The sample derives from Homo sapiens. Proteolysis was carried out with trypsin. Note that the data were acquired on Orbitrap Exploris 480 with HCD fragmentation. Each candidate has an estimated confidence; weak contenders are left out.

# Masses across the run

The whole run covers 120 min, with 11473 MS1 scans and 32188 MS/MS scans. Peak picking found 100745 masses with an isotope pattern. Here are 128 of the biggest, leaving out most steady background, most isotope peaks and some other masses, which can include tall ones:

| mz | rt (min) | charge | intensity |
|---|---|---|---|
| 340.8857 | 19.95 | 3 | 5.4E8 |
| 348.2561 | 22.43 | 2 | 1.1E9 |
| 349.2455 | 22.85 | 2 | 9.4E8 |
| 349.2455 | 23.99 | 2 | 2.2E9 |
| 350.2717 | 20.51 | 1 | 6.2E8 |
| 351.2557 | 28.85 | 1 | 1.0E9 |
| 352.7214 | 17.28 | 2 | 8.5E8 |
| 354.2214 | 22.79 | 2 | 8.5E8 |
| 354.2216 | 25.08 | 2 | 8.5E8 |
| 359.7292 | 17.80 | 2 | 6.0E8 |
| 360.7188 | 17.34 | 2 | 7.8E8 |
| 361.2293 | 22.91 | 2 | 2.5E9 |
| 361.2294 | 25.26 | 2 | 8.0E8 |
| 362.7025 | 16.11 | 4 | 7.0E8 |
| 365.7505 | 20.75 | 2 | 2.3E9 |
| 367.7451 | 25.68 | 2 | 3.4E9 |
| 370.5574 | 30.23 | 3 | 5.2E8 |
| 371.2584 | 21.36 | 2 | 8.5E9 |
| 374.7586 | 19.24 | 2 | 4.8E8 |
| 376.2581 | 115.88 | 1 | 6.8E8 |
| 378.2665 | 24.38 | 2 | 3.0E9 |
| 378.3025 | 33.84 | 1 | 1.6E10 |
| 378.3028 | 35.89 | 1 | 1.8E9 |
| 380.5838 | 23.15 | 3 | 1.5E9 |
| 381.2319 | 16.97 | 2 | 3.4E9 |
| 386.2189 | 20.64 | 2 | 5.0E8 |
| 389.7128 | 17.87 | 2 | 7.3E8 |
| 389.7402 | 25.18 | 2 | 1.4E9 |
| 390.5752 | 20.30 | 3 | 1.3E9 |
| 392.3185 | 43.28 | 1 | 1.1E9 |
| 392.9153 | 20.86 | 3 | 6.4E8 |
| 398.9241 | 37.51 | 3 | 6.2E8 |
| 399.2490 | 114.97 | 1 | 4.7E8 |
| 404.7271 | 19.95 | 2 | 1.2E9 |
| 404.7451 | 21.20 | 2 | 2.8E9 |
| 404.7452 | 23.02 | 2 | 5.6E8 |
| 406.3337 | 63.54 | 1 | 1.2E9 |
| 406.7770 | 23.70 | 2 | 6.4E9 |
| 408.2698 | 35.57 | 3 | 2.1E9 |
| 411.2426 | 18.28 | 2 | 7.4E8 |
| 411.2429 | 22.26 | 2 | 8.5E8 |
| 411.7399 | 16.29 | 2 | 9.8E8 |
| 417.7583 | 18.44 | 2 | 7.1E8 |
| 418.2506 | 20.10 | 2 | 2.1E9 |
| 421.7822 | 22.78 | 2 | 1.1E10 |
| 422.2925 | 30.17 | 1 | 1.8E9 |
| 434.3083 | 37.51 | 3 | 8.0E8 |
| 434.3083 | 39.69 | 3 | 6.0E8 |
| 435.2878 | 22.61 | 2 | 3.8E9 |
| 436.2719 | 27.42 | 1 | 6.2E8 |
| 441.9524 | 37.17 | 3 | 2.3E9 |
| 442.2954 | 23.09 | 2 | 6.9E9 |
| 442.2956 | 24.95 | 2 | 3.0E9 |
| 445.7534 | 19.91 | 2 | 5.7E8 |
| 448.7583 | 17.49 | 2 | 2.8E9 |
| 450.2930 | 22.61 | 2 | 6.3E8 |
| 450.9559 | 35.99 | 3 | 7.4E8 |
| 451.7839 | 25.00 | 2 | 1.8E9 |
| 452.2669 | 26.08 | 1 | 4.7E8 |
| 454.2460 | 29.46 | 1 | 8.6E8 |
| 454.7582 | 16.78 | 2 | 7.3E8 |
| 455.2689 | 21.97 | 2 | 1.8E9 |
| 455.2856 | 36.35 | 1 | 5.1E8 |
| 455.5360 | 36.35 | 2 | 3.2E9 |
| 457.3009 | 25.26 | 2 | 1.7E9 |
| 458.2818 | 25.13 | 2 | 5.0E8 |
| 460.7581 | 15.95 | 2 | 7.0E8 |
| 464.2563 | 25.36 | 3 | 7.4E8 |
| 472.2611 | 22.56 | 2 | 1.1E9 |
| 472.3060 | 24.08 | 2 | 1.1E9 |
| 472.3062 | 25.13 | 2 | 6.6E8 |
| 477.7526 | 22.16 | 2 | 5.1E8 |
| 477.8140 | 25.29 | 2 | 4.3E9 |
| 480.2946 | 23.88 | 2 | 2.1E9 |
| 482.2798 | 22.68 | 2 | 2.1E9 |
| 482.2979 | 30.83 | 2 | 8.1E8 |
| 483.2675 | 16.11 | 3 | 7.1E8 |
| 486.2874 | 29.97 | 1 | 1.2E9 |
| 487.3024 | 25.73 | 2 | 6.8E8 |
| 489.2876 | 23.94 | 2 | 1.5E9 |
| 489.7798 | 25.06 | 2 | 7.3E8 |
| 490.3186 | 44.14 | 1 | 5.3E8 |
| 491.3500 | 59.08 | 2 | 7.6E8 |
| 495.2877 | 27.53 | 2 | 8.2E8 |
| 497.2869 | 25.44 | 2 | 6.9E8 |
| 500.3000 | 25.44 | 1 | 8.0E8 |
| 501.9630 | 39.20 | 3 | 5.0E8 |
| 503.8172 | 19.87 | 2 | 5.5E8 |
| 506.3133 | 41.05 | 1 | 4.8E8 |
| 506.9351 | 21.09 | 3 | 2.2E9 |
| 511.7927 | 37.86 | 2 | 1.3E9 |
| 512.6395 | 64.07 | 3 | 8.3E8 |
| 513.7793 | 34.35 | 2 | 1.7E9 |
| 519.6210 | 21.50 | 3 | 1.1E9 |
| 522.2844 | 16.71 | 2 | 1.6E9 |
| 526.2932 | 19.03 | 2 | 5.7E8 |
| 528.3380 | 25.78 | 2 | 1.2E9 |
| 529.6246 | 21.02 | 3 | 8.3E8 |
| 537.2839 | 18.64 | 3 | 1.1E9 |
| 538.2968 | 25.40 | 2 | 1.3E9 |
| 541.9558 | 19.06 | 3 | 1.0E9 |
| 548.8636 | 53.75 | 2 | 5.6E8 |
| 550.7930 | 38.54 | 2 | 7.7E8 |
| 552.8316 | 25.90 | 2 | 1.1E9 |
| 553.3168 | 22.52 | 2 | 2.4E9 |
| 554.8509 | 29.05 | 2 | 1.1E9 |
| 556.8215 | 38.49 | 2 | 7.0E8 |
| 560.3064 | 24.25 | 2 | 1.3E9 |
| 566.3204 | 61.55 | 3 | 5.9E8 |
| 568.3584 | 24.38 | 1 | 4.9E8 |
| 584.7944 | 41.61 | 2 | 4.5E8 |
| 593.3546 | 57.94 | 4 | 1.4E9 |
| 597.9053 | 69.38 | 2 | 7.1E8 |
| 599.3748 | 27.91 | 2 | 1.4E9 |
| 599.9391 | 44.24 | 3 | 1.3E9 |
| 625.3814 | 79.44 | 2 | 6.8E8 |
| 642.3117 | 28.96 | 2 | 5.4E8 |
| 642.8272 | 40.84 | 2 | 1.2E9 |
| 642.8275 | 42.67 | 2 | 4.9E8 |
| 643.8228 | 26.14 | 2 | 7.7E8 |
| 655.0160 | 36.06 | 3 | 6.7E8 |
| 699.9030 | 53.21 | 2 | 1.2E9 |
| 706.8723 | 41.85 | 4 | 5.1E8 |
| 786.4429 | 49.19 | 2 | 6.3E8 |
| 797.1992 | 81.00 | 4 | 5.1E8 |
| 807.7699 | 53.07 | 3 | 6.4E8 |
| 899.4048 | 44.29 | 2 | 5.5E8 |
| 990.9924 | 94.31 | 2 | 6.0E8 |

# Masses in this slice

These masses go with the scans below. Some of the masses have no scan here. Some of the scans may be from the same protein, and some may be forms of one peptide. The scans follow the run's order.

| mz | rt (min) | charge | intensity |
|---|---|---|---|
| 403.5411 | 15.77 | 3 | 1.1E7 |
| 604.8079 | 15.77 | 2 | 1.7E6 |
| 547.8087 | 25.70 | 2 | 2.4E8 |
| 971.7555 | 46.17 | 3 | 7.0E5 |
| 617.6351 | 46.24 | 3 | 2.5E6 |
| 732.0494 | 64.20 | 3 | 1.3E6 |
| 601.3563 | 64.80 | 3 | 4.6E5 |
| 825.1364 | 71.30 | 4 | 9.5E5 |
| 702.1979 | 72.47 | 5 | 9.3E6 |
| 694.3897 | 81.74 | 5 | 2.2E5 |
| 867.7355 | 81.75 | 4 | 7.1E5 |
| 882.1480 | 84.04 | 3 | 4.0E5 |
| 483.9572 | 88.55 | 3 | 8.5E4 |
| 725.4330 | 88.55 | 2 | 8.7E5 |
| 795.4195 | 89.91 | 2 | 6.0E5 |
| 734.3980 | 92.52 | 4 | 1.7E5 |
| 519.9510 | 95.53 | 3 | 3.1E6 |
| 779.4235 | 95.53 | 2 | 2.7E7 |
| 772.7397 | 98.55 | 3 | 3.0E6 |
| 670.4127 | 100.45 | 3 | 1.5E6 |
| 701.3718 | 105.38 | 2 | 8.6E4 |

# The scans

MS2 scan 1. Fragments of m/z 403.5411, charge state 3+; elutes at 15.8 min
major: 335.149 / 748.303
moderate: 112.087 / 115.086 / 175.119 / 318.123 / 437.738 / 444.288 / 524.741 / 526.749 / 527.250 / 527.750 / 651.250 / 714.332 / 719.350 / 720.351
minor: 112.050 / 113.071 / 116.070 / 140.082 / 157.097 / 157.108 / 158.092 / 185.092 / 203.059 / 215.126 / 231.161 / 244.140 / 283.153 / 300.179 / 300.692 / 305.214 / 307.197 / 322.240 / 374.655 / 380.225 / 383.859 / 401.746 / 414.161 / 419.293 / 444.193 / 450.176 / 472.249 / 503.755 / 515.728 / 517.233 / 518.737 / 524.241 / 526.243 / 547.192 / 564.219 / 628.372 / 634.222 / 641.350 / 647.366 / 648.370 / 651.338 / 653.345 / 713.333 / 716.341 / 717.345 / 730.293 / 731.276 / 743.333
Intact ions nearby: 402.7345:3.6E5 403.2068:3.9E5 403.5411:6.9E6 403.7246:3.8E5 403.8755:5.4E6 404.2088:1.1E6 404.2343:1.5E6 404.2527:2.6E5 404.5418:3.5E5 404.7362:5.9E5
Ions assigned: [(175.119, "y_1 +R"), (335.149, "y_2 +C(cam)"), (450.176, "y_3 +D"), (564.219, "y_4 +N"), (651.250, "y_5 +S"), (748.303, "y_6 +P"), (374.655, "y_6 2+"), (231.161, "b_1 2+ +(tmtpro)-R"), (380.225, "b_4 2+ +PSN"), (437.738, "b_5 2+ +D"), (157.108, "y_1-H2O"), (158.092, "y_1-NH3"), (318.123, "y_2-NH3"), (547.192, "y_4-NH3"), (634.222, "y_5-NH3"), (730.293, "y_6-H2O"), (731.276, "y_6-NH3"), (628.372, "b_3-NH3"), (157.097, "internal-PS-CO"), (185.092, "internal-PS"), (414.161, "internal-PSND"), (112.087, "R-NH3 immonium"), (305.214, "cleaved tag")]
Candidate: (tmtpro)-RPSNDC(cam)R
ID confidence: very high
Source protein: Sushi domain-containing protein 2 (SUSD2, Q9UGT4)

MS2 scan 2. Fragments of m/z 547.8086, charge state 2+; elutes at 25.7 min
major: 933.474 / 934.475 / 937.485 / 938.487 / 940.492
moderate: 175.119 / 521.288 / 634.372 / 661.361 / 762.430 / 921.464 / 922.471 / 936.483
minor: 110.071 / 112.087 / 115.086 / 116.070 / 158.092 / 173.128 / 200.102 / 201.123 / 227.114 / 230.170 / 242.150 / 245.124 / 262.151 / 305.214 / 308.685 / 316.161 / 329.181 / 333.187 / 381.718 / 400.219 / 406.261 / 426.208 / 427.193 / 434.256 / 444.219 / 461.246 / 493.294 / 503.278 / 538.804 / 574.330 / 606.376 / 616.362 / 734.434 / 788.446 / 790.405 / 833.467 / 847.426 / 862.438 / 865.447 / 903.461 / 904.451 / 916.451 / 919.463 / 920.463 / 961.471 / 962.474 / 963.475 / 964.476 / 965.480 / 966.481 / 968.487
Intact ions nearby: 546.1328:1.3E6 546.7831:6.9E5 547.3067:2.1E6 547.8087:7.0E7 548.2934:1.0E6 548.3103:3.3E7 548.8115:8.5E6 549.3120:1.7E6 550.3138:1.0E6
Ions assigned: [(175.119, "y_1 +R"), (262.151, "y_2 +S"), (333.187, "y_3 +A"), (461.246, "y_4 +Q"), (574.330, "y_5 +I"), (661.361, "y_6 +S"), (434.256, "b_1 +(tmtpro)-E"), (521.288, "b_2 +S"), (634.372, "b_3 +I"), (762.430, "b_4 +Q"), (833.467, "b_5 +A"), (158.092, "y_1-NH3"), (245.124, "y_2-NH3"), (316.161, "y_3-NH3"), (444.219, "y_4-NH3"), (503.278, "b_2-H2O"), (616.362, "b_3-H2O"), (406.261, "a_1"), (493.294, "a_2"), (606.376, "a_3"), (734.434, "a_4"), (538.804, "precursor-H2O 2+"), (329.181, "internal-SIQ"), (400.219, "internal-SIQA"), (112.087, "R-NH3 immonium"), (305.214, "cleaved tag")]
Candidate: (tmtpro)-ESIQASR
ID confidence: very high
Source protein: Basement membrane-specific heparan sulfate proteoglycan core protein (HSPG2, P98160) (or a close relative)

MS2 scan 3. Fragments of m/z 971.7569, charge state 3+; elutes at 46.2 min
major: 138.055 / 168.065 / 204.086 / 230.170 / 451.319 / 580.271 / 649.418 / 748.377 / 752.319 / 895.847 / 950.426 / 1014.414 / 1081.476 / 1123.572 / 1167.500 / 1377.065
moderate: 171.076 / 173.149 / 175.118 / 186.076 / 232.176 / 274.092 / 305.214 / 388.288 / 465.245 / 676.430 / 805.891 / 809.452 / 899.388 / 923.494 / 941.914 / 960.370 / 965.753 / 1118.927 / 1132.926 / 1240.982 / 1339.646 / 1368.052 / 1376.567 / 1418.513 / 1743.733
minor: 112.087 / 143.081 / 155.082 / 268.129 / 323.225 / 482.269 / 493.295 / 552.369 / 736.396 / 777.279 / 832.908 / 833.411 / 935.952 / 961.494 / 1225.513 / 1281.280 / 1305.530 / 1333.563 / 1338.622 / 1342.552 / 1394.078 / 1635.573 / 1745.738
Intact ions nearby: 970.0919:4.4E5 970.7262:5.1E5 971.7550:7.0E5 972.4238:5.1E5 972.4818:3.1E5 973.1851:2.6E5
Ions assigned: [(451.319, "y_1 +K(tmtpro)"), (552.369, "y_2 +T"), (649.418, "y_3 +P"), (809.452, "y_4 +C(cam)"), (923.494, "y_5 +N"), (1123.572, "y_7 +EA"), (1339.646, "y_9 +TD"), (748.377, "y_10 2+ +R"), (805.891, "y_11 2+ +D"), (950.426, "y_13 2+ +C(cam)E"), (1081.476, "y_15 2+ +FD"), (1167.500, "y_17 2+ +GD"), (465.245, "b_1 +(tmtpro)-C(cam)"), (580.271, "b_2 +D"), (752.319, "b_4 +GD"), (899.388, "b_5 +F"), (1014.414, "b_6 +D"), (1418.513, "b_9 +C(cam)ED"), (895.847, "b_12 2+ +RTD"), (960.370, "b_13 2+ +E"), (1132.926, "b_16 2+ +ANC(cam)"), (941.914, "y_13-NH3 2+"), (965.753, "precursor-H2O 3+"), (112.087, "R-NH3 immonium"), (305.214, "cleaved tag")]
Candidate: (tmtpro)-C(cam)DGDFDC(cam)EDRTDEANC(cam)PTK(tmtpro)
ID confidence: very high
Source protein: Basement membrane-specific heparan sulfate proteoglycan core protein (HSPG2, P98160)

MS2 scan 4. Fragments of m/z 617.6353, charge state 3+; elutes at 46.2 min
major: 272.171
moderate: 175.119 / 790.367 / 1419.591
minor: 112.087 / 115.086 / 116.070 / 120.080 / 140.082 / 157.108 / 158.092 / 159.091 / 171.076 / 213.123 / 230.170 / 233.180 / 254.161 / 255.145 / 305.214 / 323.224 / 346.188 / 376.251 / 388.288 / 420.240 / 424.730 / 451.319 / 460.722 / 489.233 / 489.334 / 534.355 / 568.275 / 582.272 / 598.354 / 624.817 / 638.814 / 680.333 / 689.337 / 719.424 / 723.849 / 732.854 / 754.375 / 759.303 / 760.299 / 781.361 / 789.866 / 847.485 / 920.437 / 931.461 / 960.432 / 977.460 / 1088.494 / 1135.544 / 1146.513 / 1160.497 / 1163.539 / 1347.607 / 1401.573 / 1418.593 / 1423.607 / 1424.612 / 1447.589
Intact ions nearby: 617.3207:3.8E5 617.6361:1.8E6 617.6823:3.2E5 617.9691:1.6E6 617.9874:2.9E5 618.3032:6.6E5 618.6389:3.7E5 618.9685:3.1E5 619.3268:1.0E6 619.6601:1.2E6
Ions assigned: [(175.119, "y_1 +R"), (272.171, "y_2 +P"), (931.461, "y_8"), (420.240, "b_1 +(tmtpro)-D"), (346.188, "b_3 2+ +RD"), (920.437, "b_5 +ND"), (460.722, "b_5 2+"), (977.460, "b_6 +G"), (489.233, "b_6 2+"), (1163.539, "b_7 +W"), (582.272, "b_7 2+"), (638.814, "b_8 2+ +L"), (689.337, "b_9 2+ +T"), (732.854, "b_10 2+ +S"), (790.367, "b_11 2+ +D"), (157.108, "y_1-H2O"), (158.092, "y_1-NH3"), (254.161, "y_2-H2O"), (255.145, "y_2-NH3"), (960.432, "b_6-NH3"), (1146.513, "b_7-NH3"), (680.333, "b_9-H2O 2+"), (723.849, "b_10-H2O 2+"), (781.361, "b_11-H2O 2+"), (1135.544, "a_7"), (112.087, "R-NH3 immonium"), (159.091, "W immonium"), (305.214, "cleaved tag")]
Candidate: (tmtpro)-DRDNDGWLTSDPR
ID confidence: very high
Source protein: Fibrinogen beta chain (FGB, P02675)

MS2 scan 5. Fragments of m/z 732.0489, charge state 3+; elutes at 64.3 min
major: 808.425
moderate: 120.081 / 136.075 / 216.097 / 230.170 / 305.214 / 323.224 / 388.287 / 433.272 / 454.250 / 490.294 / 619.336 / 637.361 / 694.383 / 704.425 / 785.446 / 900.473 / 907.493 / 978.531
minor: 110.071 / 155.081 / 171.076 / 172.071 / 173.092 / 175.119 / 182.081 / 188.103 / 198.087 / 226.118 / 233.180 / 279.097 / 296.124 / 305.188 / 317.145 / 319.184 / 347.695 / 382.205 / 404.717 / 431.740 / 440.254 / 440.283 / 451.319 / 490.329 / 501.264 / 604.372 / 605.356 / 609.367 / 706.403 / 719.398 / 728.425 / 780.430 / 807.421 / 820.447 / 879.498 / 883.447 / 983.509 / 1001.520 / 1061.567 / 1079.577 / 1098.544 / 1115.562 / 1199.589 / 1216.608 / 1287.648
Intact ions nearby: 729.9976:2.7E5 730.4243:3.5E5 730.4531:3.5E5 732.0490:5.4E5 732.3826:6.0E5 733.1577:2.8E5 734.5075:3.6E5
Ions assigned: [(182.081, "y_1 +Y"), (296.124, "y_2 +N"), (728.425, "y_3 +K(tmtpro)"), (785.446, "y_4 +G"), (900.473, "y_5 +D"), (1001.520, "y_6 +T"), (501.264, "y_6 2+"), (1115.562, "y_7 +N"), (1216.608, "y_8 +T"), (1287.648, "y_9 +A"), (433.272, "b_1 +(tmtpro)-Q"), (490.294, "b_2 +G"), (637.361, "b_3 +F"), (694.383, "b_4 +G"), (808.425, "b_5 +N"), (907.493, "b_6 +V"), (978.531, "b_7 +A"), (1079.577, "b_8 +T"), (279.097, "y_2-NH3"), (883.447, "y_5-NH3"), (983.509, "y_6-H2O"), (1098.544, "y_7-NH3"), (1199.589, "y_8-NH3"), (1061.567, "b_8-H2O"), (609.367, "a_3"), (780.430, "a_5"), (879.498, "a_6"), (155.081, "internal-AT-H2O"), (172.071, "internal-GN"), (173.092, "internal-AT"), (188.103, "internal-TN-CO"), (198.087, "internal-TN-H2O"), (216.097, "internal-TN"), (317.145, "internal-TNT"), (490.329, "internal-GK(tmtpro)"), (604.372, "internal-GK(tmtpro)N"), (605.356, "internal-DGK(tmtpro)"), (706.403, "internal-TDGK(tmtpro)"), (719.398, "internal-DGK(tmtpro)N"), (120.081, "F immonium"), (136.075, "Y immonium"), (305.214, "cleaved tag")]
Candidate: (tmtpro)-QGFGNVATNTDGK(tmtpro)NY
ID confidence: very high
Source protein: Fibrinogen beta chain (FGB, P02675)

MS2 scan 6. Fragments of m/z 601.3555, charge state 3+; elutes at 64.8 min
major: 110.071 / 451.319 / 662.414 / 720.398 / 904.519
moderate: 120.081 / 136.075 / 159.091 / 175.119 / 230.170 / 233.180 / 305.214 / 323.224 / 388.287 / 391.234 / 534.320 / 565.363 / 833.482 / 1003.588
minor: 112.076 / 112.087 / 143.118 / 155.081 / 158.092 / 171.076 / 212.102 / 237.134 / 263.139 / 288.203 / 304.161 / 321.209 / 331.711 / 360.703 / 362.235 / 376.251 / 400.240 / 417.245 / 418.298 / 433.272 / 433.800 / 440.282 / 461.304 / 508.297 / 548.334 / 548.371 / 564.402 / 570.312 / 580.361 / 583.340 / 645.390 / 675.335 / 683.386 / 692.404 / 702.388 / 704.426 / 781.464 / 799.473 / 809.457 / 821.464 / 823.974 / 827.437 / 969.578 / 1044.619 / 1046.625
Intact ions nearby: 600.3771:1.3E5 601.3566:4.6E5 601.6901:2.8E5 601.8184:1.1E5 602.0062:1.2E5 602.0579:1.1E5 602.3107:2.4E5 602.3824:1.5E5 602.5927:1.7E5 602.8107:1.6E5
Ions assigned: [(451.319, "y_1 +K(tmtpro)"), (565.363, "y_2 +N"), (662.414, "y_3 +P"), (331.711, "y_3 2+"), (799.473, "y_4 +H"), (400.240, "y_4 2+"), (969.578, "y_6 +AV"), (376.251, "b_1 +(tmtpro)-A"), (433.272, "b_2 +G"), (534.320, "b_3 +T"), (720.398, "b_4 +W"), (833.482, "b_5 +L"), (904.519, "b_6 +A"), (1003.588, "b_7 +V"), (548.334, "y_2-NH3"), (645.390, "y_3-NH3"), (781.464, "y_4-H2O"), (702.388, "b_4-H2O"), (692.404, "a_4"), (212.102, "internal-PN"), (237.134, "internal-VH"), (110.071, "H immonium"), (159.091, "W immonium"), (305.214, "cleaved tag")]
Candidate: (tmtpro)-AGTWLAVHPNK(tmtpro)
ID confidence: very high
Source protein: Sushi domain-containing protein 2 (SUSD2, Q9UGT4)

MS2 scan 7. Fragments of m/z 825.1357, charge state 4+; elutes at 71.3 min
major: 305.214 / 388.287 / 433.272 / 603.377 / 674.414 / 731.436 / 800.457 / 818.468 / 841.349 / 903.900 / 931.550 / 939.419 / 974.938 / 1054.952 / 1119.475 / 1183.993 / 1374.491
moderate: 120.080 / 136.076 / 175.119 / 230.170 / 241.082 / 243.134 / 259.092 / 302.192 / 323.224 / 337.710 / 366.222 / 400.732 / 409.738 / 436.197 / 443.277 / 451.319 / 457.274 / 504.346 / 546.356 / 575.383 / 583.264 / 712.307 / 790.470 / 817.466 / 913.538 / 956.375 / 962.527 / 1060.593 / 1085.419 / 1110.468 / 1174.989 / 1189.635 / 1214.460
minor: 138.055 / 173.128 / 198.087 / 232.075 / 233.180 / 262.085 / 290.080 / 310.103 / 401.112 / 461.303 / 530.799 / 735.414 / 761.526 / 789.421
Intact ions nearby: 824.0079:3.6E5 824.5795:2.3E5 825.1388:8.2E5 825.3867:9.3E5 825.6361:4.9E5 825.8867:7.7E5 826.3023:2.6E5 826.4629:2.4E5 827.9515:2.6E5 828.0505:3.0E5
Ions assigned: [(175.119, "y_1 +R"), (436.197, "y_3 +TC(cam)"), (583.264, "y_4 +F"), (712.307, "y_5 +E"), (841.349, "y_6 +E"), (956.375, "y_7 +D"), (1085.419, "y_8 +E"), (1214.460, "y_9 +E"), (1374.491, "y_10 +C(cam)"), (903.900, "y_11 2+ +K(tmtpro)"), (939.419, "y_12 2+ +A"), (974.938, "y_13 2+ +A"), (1054.952, "y_14 2+ +C(cam)"), (1119.475, "y_15 2+ +E"), (1183.993, "y_16 2+ +E"), (433.272, "b_1 +(tmtpro)-Q"), (546.356, "b_2 +L"), (603.377, "b_3 +G"), (674.414, "b_4 +A"), (731.436, "b_5 +G"), (818.468, "b_6 +S"), (931.550, "b_7 +I"), (1060.593, "b_8 +E"), (1189.635, "b_9 +E"), (962.527, "b_13 2+"), (1110.468, "y_15-H2O 2+"), (1174.989, "y_16-H2O 2+"), (800.457, "b_6-H2O"), (913.538, "b_7-H2O"), (575.383, "a_3"), (790.470, "a_6"), (232.075, "internal-C(cam)A"), (241.082, "internal-EE-H2O"), (243.134, "internal-IE"), (259.092, "internal-EE"), (262.085, "internal-TC(cam)"), (290.080, "internal-EC(cam)"), (504.346, "internal-AK(tmtpro)"), (735.414, "internal-C(cam)AAK(tmtpro)"), (120.080, "F immonium"), (305.214, "cleaved tag")]
Candidate: (tmtpro)-QLGAGSIEEC(cam)AAK(tmtpro)C(cam)EEDEEFTC(cam)R
ID confidence: very high
Source protein: Plasminogen (PLG, P00747)

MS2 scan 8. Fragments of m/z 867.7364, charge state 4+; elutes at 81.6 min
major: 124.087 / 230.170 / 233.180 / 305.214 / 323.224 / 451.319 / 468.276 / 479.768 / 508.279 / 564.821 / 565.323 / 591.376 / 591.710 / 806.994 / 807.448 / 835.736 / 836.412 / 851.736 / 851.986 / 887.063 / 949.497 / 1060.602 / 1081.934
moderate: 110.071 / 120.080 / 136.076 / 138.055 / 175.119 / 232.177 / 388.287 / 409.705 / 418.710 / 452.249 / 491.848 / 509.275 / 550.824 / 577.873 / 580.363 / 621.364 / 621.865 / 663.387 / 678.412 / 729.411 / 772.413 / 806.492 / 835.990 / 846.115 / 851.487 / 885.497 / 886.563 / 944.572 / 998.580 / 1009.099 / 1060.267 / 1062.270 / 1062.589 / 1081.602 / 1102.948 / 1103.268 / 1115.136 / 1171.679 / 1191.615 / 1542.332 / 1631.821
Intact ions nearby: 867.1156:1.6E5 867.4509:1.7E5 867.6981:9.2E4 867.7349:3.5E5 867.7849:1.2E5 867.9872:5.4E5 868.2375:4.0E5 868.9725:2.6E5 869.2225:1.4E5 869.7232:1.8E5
Ions assigned: [(451.319, "y_1 +K(tmtpro)"), (491.848, "y_3 2+ +K(tmtpro)V"), (577.873, "y_5 2+ +GD"), (887.063, "y_7 2+ +WK(tmtpro)"), (591.710, "y_7 3+"), (944.572, "y_8 2+ +D"), (1009.099, "y_9 2+ +E"), (452.249, "b_1 +(tmtpro)-M(ox)"), (509.275, "b_2 +G"), (836.412, "b_5 +PTE"), (949.497, "b_6 +L"), (1062.589, "b_7 +L"), (772.413, "b_5-CH4SO"), (885.497, "b_6-CH4SO"), (998.580, "b_7-CH4SO"), (1631.821, "b_12-CH4SO"), (851.736, "precursor-CH4SO 4+"), (305.214, "cleaved tag"), (851.986, "precursor-CH4SO 4+ isotope")]
Candidate: (tmtpro)-M(ox)GPTELLIEM(ox)EDWK(tmtpro)GDK(tmtpro)VK(tmtpro)
ID confidence: very high
Source protein: Fibrinogen beta chain (FGB, P02675)

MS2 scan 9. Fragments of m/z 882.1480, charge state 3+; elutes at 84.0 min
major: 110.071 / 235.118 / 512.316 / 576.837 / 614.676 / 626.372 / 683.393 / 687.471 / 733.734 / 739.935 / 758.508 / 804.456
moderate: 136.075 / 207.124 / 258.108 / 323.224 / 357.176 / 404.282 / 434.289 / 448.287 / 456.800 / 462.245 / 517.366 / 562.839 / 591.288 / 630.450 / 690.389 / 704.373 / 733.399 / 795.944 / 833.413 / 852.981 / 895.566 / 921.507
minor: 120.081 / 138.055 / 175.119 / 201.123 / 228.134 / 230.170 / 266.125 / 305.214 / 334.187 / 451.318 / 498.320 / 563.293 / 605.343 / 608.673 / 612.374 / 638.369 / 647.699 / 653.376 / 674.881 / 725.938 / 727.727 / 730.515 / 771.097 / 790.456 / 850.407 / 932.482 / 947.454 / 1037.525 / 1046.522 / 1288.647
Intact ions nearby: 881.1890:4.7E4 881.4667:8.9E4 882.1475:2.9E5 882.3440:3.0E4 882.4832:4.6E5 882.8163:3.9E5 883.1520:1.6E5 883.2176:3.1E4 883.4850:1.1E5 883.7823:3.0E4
Ions assigned: [(1037.525, "y_9"), (404.282, "b_1 +(tmtpro)-V"), (517.366, "b_2 +I"), (630.450, "b_3 +L"), (687.471, "b_4 +G"), (758.508, "b_5 +A"), (895.566, "b_6 +H"), (448.287, "b_6 2+"), (512.316, "b_7 2+ +Q"), (576.837, "b_8 2+ +E"), (626.372, "b_9 2+ +V"), (683.393, "b_10 2+ +N"), (739.935, "b_11 2+ +L"), (804.456, "b_12 2+ +E"), (852.981, "b_13 2+ +P"), (921.507, "b_14 2+ +H"), (674.881, "b_10-NH3 2+"), (795.944, "b_12-NH3 2+"), (730.515, "a_5"), (207.124, "internal-PH-CO"), (228.134, "internal-NL"), (235.118, "internal-PH"), (258.108, "internal-QE"), (266.125, "internal-HQ"), (334.187, "internal-PHV"), (357.176, "internal-QEV"), (462.245, "internal-PHVQ"), (591.288, "internal-PHVQE"), (704.373, "internal-PHVQEI"), (110.071, "H immonium"), (305.214, "cleaved tag")]
Candidate: (tmtpro)-VILGAHQEVNLEPHVQEIEVS
ID confidence: very high
Source protein: Plasminogen (PLG, P00747)

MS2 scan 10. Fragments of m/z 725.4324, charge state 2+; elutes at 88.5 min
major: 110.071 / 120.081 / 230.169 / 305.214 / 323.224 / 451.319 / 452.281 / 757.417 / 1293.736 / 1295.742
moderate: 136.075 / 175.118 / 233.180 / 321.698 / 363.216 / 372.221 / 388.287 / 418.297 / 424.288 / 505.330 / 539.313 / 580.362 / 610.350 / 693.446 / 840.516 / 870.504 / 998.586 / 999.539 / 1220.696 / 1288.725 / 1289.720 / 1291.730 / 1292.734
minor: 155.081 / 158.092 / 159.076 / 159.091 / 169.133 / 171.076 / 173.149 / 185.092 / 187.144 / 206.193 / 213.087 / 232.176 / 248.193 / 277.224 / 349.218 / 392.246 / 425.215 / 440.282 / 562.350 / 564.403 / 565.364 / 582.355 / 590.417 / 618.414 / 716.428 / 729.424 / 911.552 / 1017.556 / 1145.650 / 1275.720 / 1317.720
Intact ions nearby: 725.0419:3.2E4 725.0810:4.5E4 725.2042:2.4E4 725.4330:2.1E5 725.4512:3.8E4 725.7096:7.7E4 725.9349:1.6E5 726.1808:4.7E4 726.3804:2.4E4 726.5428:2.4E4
Ions assigned: [(451.319, "y_1 +K(tmtpro)"), (580.362, "y_2 +E"), (693.446, "y_3 +L"), (840.516, "y_4 +F"), (911.552, "y_5 +A"), (998.586, "y_6 +S"), (452.281, "b_1 +(tmtpro)-F"), (539.313, "b_2 +S"), (610.350, "b_3 +A"), (757.417, "b_4 +F"), (870.504, "b_5 +L"), (999.539, "b_6 +E"), (562.350, "y_2-H2O"), (424.288, "a_1"), (582.355, "a_3"), (729.424, "a_4"), (716.428, "precursor-H2O 2+"), (120.081, "F immonium"), (305.214, "cleaved tag")]
Candidate: (tmtpro)-FSAFLEK(tmtpro)
ID confidence: very high
Source protein: Glycogen phosphorylase, brain form (PYGB, P11216)

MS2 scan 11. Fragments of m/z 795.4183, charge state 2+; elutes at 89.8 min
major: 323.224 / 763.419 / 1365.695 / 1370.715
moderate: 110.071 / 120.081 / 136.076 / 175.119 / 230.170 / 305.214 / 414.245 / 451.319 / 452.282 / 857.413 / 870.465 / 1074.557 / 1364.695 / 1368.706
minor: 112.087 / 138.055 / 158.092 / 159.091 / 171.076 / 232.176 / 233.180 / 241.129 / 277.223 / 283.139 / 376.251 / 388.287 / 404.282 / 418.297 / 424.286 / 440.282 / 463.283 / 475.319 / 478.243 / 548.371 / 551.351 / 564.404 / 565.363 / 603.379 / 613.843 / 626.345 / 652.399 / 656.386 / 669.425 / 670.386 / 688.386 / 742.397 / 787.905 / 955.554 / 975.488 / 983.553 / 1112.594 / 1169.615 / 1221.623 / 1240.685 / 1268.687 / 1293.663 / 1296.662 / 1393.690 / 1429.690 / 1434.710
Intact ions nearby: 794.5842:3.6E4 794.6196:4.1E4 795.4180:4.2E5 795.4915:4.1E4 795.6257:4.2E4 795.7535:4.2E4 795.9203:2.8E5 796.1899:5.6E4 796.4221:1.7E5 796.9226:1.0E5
Ions assigned: [(175.119, "y_1 +R"), (478.243, "y_4 +GVM(ox)"), (452.282, "b_1 +(tmtpro)-F"), (551.351, "b_2 +V"), (652.399, "b_3 +T"), (870.465, "b_4 +W(diox)"), (983.553, "b_5 +I"), (1112.594, "b_6 +E"), (1169.615, "b_7 +G"), (1268.687, "b_8 +V"), (158.092, "y_1-NH3"), (414.245, "y_4-CH4SO"), (975.488, "y_8-CH4SO"), (1074.557, "y_9-CH4SO"), (424.286, "a_1"), (955.554, "a_5"), (1240.685, "a_8"), (763.419, "precursor-CH4SO 2+"), (112.087, "R-NH3 immonium"), (120.081, "F immonium"), (159.091, "W immonium"), (305.214, "cleaved tag")]
Candidate: (tmtpro)-FVTW(diox)IEGVM(ox)R
ID confidence: high
Source protein: Plasminogen (PLG, P00747)

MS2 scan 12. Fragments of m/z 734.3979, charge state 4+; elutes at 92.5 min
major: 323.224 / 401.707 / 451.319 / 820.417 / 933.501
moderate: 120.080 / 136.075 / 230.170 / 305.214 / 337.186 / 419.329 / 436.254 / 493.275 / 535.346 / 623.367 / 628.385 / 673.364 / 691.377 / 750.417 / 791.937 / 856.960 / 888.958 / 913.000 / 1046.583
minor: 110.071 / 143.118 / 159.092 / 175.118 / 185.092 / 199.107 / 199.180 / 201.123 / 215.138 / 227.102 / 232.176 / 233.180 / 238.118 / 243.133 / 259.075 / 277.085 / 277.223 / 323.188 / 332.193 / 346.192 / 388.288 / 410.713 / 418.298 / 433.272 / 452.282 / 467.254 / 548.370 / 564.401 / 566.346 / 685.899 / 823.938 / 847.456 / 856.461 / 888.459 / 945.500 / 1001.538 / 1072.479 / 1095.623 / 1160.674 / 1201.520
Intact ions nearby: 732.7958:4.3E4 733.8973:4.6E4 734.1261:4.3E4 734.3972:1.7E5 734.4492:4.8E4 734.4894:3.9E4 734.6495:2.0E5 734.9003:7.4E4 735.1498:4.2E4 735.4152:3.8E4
Ions assigned: -
Candidate: none found

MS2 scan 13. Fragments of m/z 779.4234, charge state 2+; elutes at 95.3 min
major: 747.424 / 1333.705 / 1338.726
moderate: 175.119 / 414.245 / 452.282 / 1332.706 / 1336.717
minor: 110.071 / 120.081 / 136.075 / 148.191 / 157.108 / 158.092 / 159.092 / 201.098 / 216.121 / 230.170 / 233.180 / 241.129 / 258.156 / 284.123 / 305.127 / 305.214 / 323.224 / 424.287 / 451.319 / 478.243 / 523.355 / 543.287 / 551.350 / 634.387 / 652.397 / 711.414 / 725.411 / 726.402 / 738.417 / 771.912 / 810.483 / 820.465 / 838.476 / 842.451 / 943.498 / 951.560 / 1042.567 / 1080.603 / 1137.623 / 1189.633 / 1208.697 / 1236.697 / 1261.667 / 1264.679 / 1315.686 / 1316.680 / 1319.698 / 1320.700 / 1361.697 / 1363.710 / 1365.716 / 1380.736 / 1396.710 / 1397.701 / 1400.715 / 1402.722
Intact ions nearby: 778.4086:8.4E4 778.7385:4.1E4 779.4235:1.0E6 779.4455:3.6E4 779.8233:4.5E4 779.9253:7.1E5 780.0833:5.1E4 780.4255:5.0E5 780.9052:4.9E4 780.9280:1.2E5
Relative to scan 11, this peptide measures about 31.99 Da lighter. Recurring here: that scan's b_1, b_2, b_3, y_1 and y_4. Moved by the same mass: that scan's b_4 to 838.476, b_5 to 951.560, b_6 to 1080.603, b_7 to 1137.623, b_8 to 1236.697.
Ions assigned: [(175.119, "y_1 +R"), (478.243, "y_4 +GVM(ox)"), (452.282, "b_1 +(tmtpro)-F"), (551.350, "b_2 +V"), (652.397, "b_3 +T"), (838.476, "b_4 +W"), (951.560, "b_5 +I"), (1080.603, "b_6 +E"), (1137.623, "b_7 +G"), (1236.697, "b_8 +V"), (157.108, "y_1-H2O"), (158.092, "y_1-NH3"), (258.156, "y_2-CH4SO"), (305.127, "y_2-NH3"), (414.245, "y_4-CH4SO"), (543.287, "y_5-CH4SO"), (842.451, "y_7-CH4SO"), (943.498, "y_8-CH4SO"), (1042.567, "y_9-CH4SO"), (634.387, "b_3-H2O"), (820.465, "b_4-H2O"), (1365.716, "b_9-H2O"), (424.287, "a_1"), (523.355, "a_2"), (810.483, "a_4"), (1208.697, "a_8"), (747.424, "precursor-CH4SO 2+"), (120.081, "F immonium"), (159.092, "W immonium"), (305.214, "cleaved tag")]
Candidate: (tmtpro)-FVTWIEGVM(ox)R
ID confidence: very high
Source protein: Plasminogen (PLG, P00747)

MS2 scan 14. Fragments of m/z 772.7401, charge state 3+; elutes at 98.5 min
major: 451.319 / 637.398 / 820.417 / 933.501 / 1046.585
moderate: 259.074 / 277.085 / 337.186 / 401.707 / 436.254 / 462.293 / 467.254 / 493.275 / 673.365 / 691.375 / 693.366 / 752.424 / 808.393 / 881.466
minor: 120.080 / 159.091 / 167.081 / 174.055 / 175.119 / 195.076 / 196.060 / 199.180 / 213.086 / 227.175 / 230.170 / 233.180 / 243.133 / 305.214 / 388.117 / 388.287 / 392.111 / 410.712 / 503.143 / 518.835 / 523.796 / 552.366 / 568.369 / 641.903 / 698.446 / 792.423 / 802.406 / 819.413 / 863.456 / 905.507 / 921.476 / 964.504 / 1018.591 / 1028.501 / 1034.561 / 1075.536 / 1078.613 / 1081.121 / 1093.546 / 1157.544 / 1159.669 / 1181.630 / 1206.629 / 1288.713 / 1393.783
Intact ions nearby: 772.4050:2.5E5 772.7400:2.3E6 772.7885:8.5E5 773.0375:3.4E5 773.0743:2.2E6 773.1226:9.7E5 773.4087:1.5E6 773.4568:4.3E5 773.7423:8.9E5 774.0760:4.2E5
Ions assigned: [(451.319, "y_1 +K(tmtpro)"), (637.398, "y_2 +W"), (752.424, "y_3 +D"), (881.466, "y_4 +E"), (1028.501, "y_5 +M(ox)"), (1157.544, "y_6 +E"), (436.254, "b_1 +(tmtpro)-M"), (493.275, "b_2 +G"), (691.375, "b_4 +PT"), (820.417, "b_5 +E"), (933.501, "b_6 +L"), (1046.585, "b_7 +L"), (1159.669, "b_8 +I"), (1288.713, "b_9 +E"), (863.456, "y_4-H2O"), (964.504, "y_5-CH4SO"), (1093.546, "y_6-CH4SO"), (1206.629, "y_7-CH4SO"), (673.365, "b_4-H2O"), (802.406, "b_5-H2O"), (792.423, "a_5"), (905.507, "a_6"), (1018.591, "a_7"), (199.180, "internal-LL-CO"), (227.175, "internal-LL"), (243.133, "internal-EL"), (259.074, "internal-EM(ox)-H2O"), (277.085, "internal-EM(ox)"), (392.111, "internal-M(ox)ED"), (159.091, "W immonium"), (305.214, "cleaved tag")]
Candidate: (tmtpro)-MGPTELLIEM(ox)EDWK(tmtpro)
ID confidence: very high
Source protein: Fibrinogen beta chain (FGB, P02675)
Likely co-fragmented peptide: (tmtpro)-K(tmtpro)ADIVFLLDGSINFR (3+), giving y_1 175.119, y_6 693.366, y_7 808.393, y_8 921.476, y_9 1034.561, y_10 1181.630, y_12 1393.783

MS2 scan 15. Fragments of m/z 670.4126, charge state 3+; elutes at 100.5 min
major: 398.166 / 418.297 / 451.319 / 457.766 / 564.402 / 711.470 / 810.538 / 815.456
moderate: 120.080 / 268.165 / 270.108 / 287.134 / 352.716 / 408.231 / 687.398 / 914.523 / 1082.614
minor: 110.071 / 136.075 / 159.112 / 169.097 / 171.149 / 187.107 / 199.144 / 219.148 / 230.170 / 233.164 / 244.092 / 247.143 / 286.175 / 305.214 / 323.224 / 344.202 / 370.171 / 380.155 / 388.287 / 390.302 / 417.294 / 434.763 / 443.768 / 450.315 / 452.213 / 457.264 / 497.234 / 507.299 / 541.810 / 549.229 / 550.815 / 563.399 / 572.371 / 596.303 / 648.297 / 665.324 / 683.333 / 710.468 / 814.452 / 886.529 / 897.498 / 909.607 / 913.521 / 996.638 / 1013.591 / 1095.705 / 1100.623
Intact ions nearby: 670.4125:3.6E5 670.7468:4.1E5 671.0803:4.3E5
Ions assigned: [(451.319, "y_1 +K(tmtpro)"), (564.402, "y_2 +I"), (711.470, "y_3 +F"), (810.538, "y_4 +V"), (909.607, "y_5 +V"), (996.638, "y_6 +S"), (1095.705, "y_7 +V"), (418.297, "b_1 +(tmtpro)-I"), (572.371, "b_3 +PG"), (687.398, "b_4 +D"), (815.456, "b_5 +Q"), (914.523, "b_6 +V"), (1013.591, "b_7 +V"), (1100.623, "b_8 +S"), (897.498, "b_6-NH3"), (1082.614, "b_8-H2O"), (390.302, "a_1"), (886.529, "a_6"), (159.112, "internal-VS-CO"), (169.097, "internal-VS-H2O"), (171.149, "internal-VV-CO"), (187.107, "internal-VS"), (199.144, "internal-VV"), (219.148, "internal-VF-CO"), (244.092, "internal-DQ"), (247.143, "internal-VF"), (268.165, "internal-VVS-H2O"), (270.108, "internal-PGD"), (286.175, "internal-VVS"), (398.166, "internal-PGDQ"), (497.234, "internal-PGDQV"), (596.303, "internal-PGDQVV"), (120.080, "F immonium"), (305.214, "cleaved tag")]
Candidate: (tmtpro)-IPGDQVVSVVFIK(tmtpro)
ID confidence: very high
Source protein: Basement membrane-specific heparan sulfate proteoglycan core protein (HSPG2, P98160)

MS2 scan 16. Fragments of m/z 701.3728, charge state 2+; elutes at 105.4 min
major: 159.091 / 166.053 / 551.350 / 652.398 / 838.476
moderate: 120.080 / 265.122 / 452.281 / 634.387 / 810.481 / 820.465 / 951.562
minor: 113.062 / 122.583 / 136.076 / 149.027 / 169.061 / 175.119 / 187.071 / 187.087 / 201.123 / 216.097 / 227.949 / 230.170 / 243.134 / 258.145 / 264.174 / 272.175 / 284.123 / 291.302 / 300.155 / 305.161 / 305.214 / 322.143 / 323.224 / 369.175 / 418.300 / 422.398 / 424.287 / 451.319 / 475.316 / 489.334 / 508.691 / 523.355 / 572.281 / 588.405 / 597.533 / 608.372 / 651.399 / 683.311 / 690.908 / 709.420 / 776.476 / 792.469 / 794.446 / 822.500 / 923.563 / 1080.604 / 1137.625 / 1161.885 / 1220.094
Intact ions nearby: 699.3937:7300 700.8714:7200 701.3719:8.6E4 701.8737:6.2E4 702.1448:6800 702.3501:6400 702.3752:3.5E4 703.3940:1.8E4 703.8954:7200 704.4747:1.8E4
Against scan 13, this peptide measures about 156.10 Da lighter. Recurring here: that scan's b_1, b_2, b_3, b_4, b_5, b_6 and b_7. Moved by the same mass: that scan's y_4 to 322.143 (y_3 here).
Ions assigned: [(166.053, "y_1 +M(ox)"), (265.122, "y_2 +V"), (322.143, "y_3 +G"), (452.281, "b_1 +(tmtpro)-F"), (551.350, "b_2 +V"), (652.398, "b_3 +T"), (838.476, "b_4 +W"), (951.562, "b_5 +I"), (1080.604, "b_6 +E"), (1137.625, "b_7 +G"), (201.123, "y_2-CH4SO"), (258.145, "y_3-CH4SO"), (634.387, "b_3-H2O"), (820.465, "b_4-H2O"), (424.287, "a_1"), (523.355, "a_2"), (810.481, "a_4"), (923.563, "a_5"), (169.061, "internal-EG-H2O"), (187.071, "internal-EG"), (243.134, "internal-IE"), (300.155, "internal-IEG"), (120.080, "F immonium"), (159.091, "W immonium"), (305.214, "cleaved tag")]
Candidate: (tmtpro)-FVTWIEGVM(ox)
ID confidence: very high
Source protein: Plasminogen (PLG, P00747)

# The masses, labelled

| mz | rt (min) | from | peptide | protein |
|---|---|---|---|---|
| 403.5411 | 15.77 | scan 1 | (tmtpro)-RPSNDC(cam)R | SUSD2 |
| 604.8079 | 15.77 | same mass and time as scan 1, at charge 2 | (tmtpro)-RPSNDC(cam)R | SUSD2 |
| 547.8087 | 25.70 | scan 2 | (tmtpro)-ESIQASR | HSPG2 (or a close relative) |
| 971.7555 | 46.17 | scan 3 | (tmtpro)-C(cam)DGDFDC(cam)EDRTDEANC(cam)PTK(tmtpro) | HSPG2 |
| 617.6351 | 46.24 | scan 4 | (tmtpro)-DRDNDGWLTSDPR | FGB |
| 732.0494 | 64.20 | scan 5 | (tmtpro)-QGFGNVATNTDGK(tmtpro)NY | FGB |
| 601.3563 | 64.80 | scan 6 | (tmtpro)-AGTWLAVHPNK(tmtpro) | SUSD2 |
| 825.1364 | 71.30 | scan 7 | (tmtpro)-QLGAGSIEEC(cam)AAK(tmtpro)C(cam)EEDEEFTC(cam)R | PLG |
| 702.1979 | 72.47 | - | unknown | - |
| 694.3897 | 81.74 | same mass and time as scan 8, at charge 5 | (tmtpro)-M(ox)GPTELLIEM(ox)EDWK(tmtpro)GDK(tmtpro)VK(tmtpro) | FGB |
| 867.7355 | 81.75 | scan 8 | (tmtpro)-M(ox)GPTELLIEM(ox)EDWK(tmtpro)GDK(tmtpro)VK(tmtpro) | FGB |
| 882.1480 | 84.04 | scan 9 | (tmtpro)-VILGAHQEVNLEPHVQEIEVS | PLG |
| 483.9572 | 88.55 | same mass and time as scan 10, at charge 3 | (tmtpro)-FSAFLEK(tmtpro) | PYGB |
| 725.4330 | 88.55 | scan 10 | (tmtpro)-FSAFLEK(tmtpro) | PYGB |
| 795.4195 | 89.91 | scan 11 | (tmtpro)-FVTW(diox)IEGVM(ox)R | PLG |
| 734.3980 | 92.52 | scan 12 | unknown | - |
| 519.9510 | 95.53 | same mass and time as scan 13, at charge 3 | (tmtpro)-FVTWIEGVM(ox)R | PLG |
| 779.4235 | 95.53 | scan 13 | (tmtpro)-FVTWIEGVM(ox)R | PLG |
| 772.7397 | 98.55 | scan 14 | (tmtpro)-MGPTELLIEM(ox)EDWK(tmtpro) | FGB |
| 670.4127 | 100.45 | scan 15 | (tmtpro)-IPGDQVVSVVFIK(tmtpro) | HSPG2 |
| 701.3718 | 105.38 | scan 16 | (tmtpro)-FVTWIEGVM(ox) | PLG |

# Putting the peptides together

- Scans 1 and 6: 2 peptides of Sushi domain-containing protein 2 (SUSD2, Q9UGT4). These scans cover residues 141-151 and 433-439 of its 822 residues.
- Scans 2, 3 and 15: 3 peptides of Basement membrane-specific heparan sulfate proteoglycan core protein (HSPG2, P98160). These scans cover residues 126-138, 344-362 and 414-420 of its 4391 residues. 1 of the peptides could also come from a close relative.
- Scans 4, 5, 8 and 14: 4 peptides of Fibrinogen beta chain (FGB, P02675). These scans cover residues 301-315, 335-353 and 409-421 of its 491 residues.
- Scans 7, 9, 11, 13 and 16: 4 peptides of Plasminogen (PLG, P00747). These scans cover residues 40-62, 635-655 and 799-808 of its 810 residues.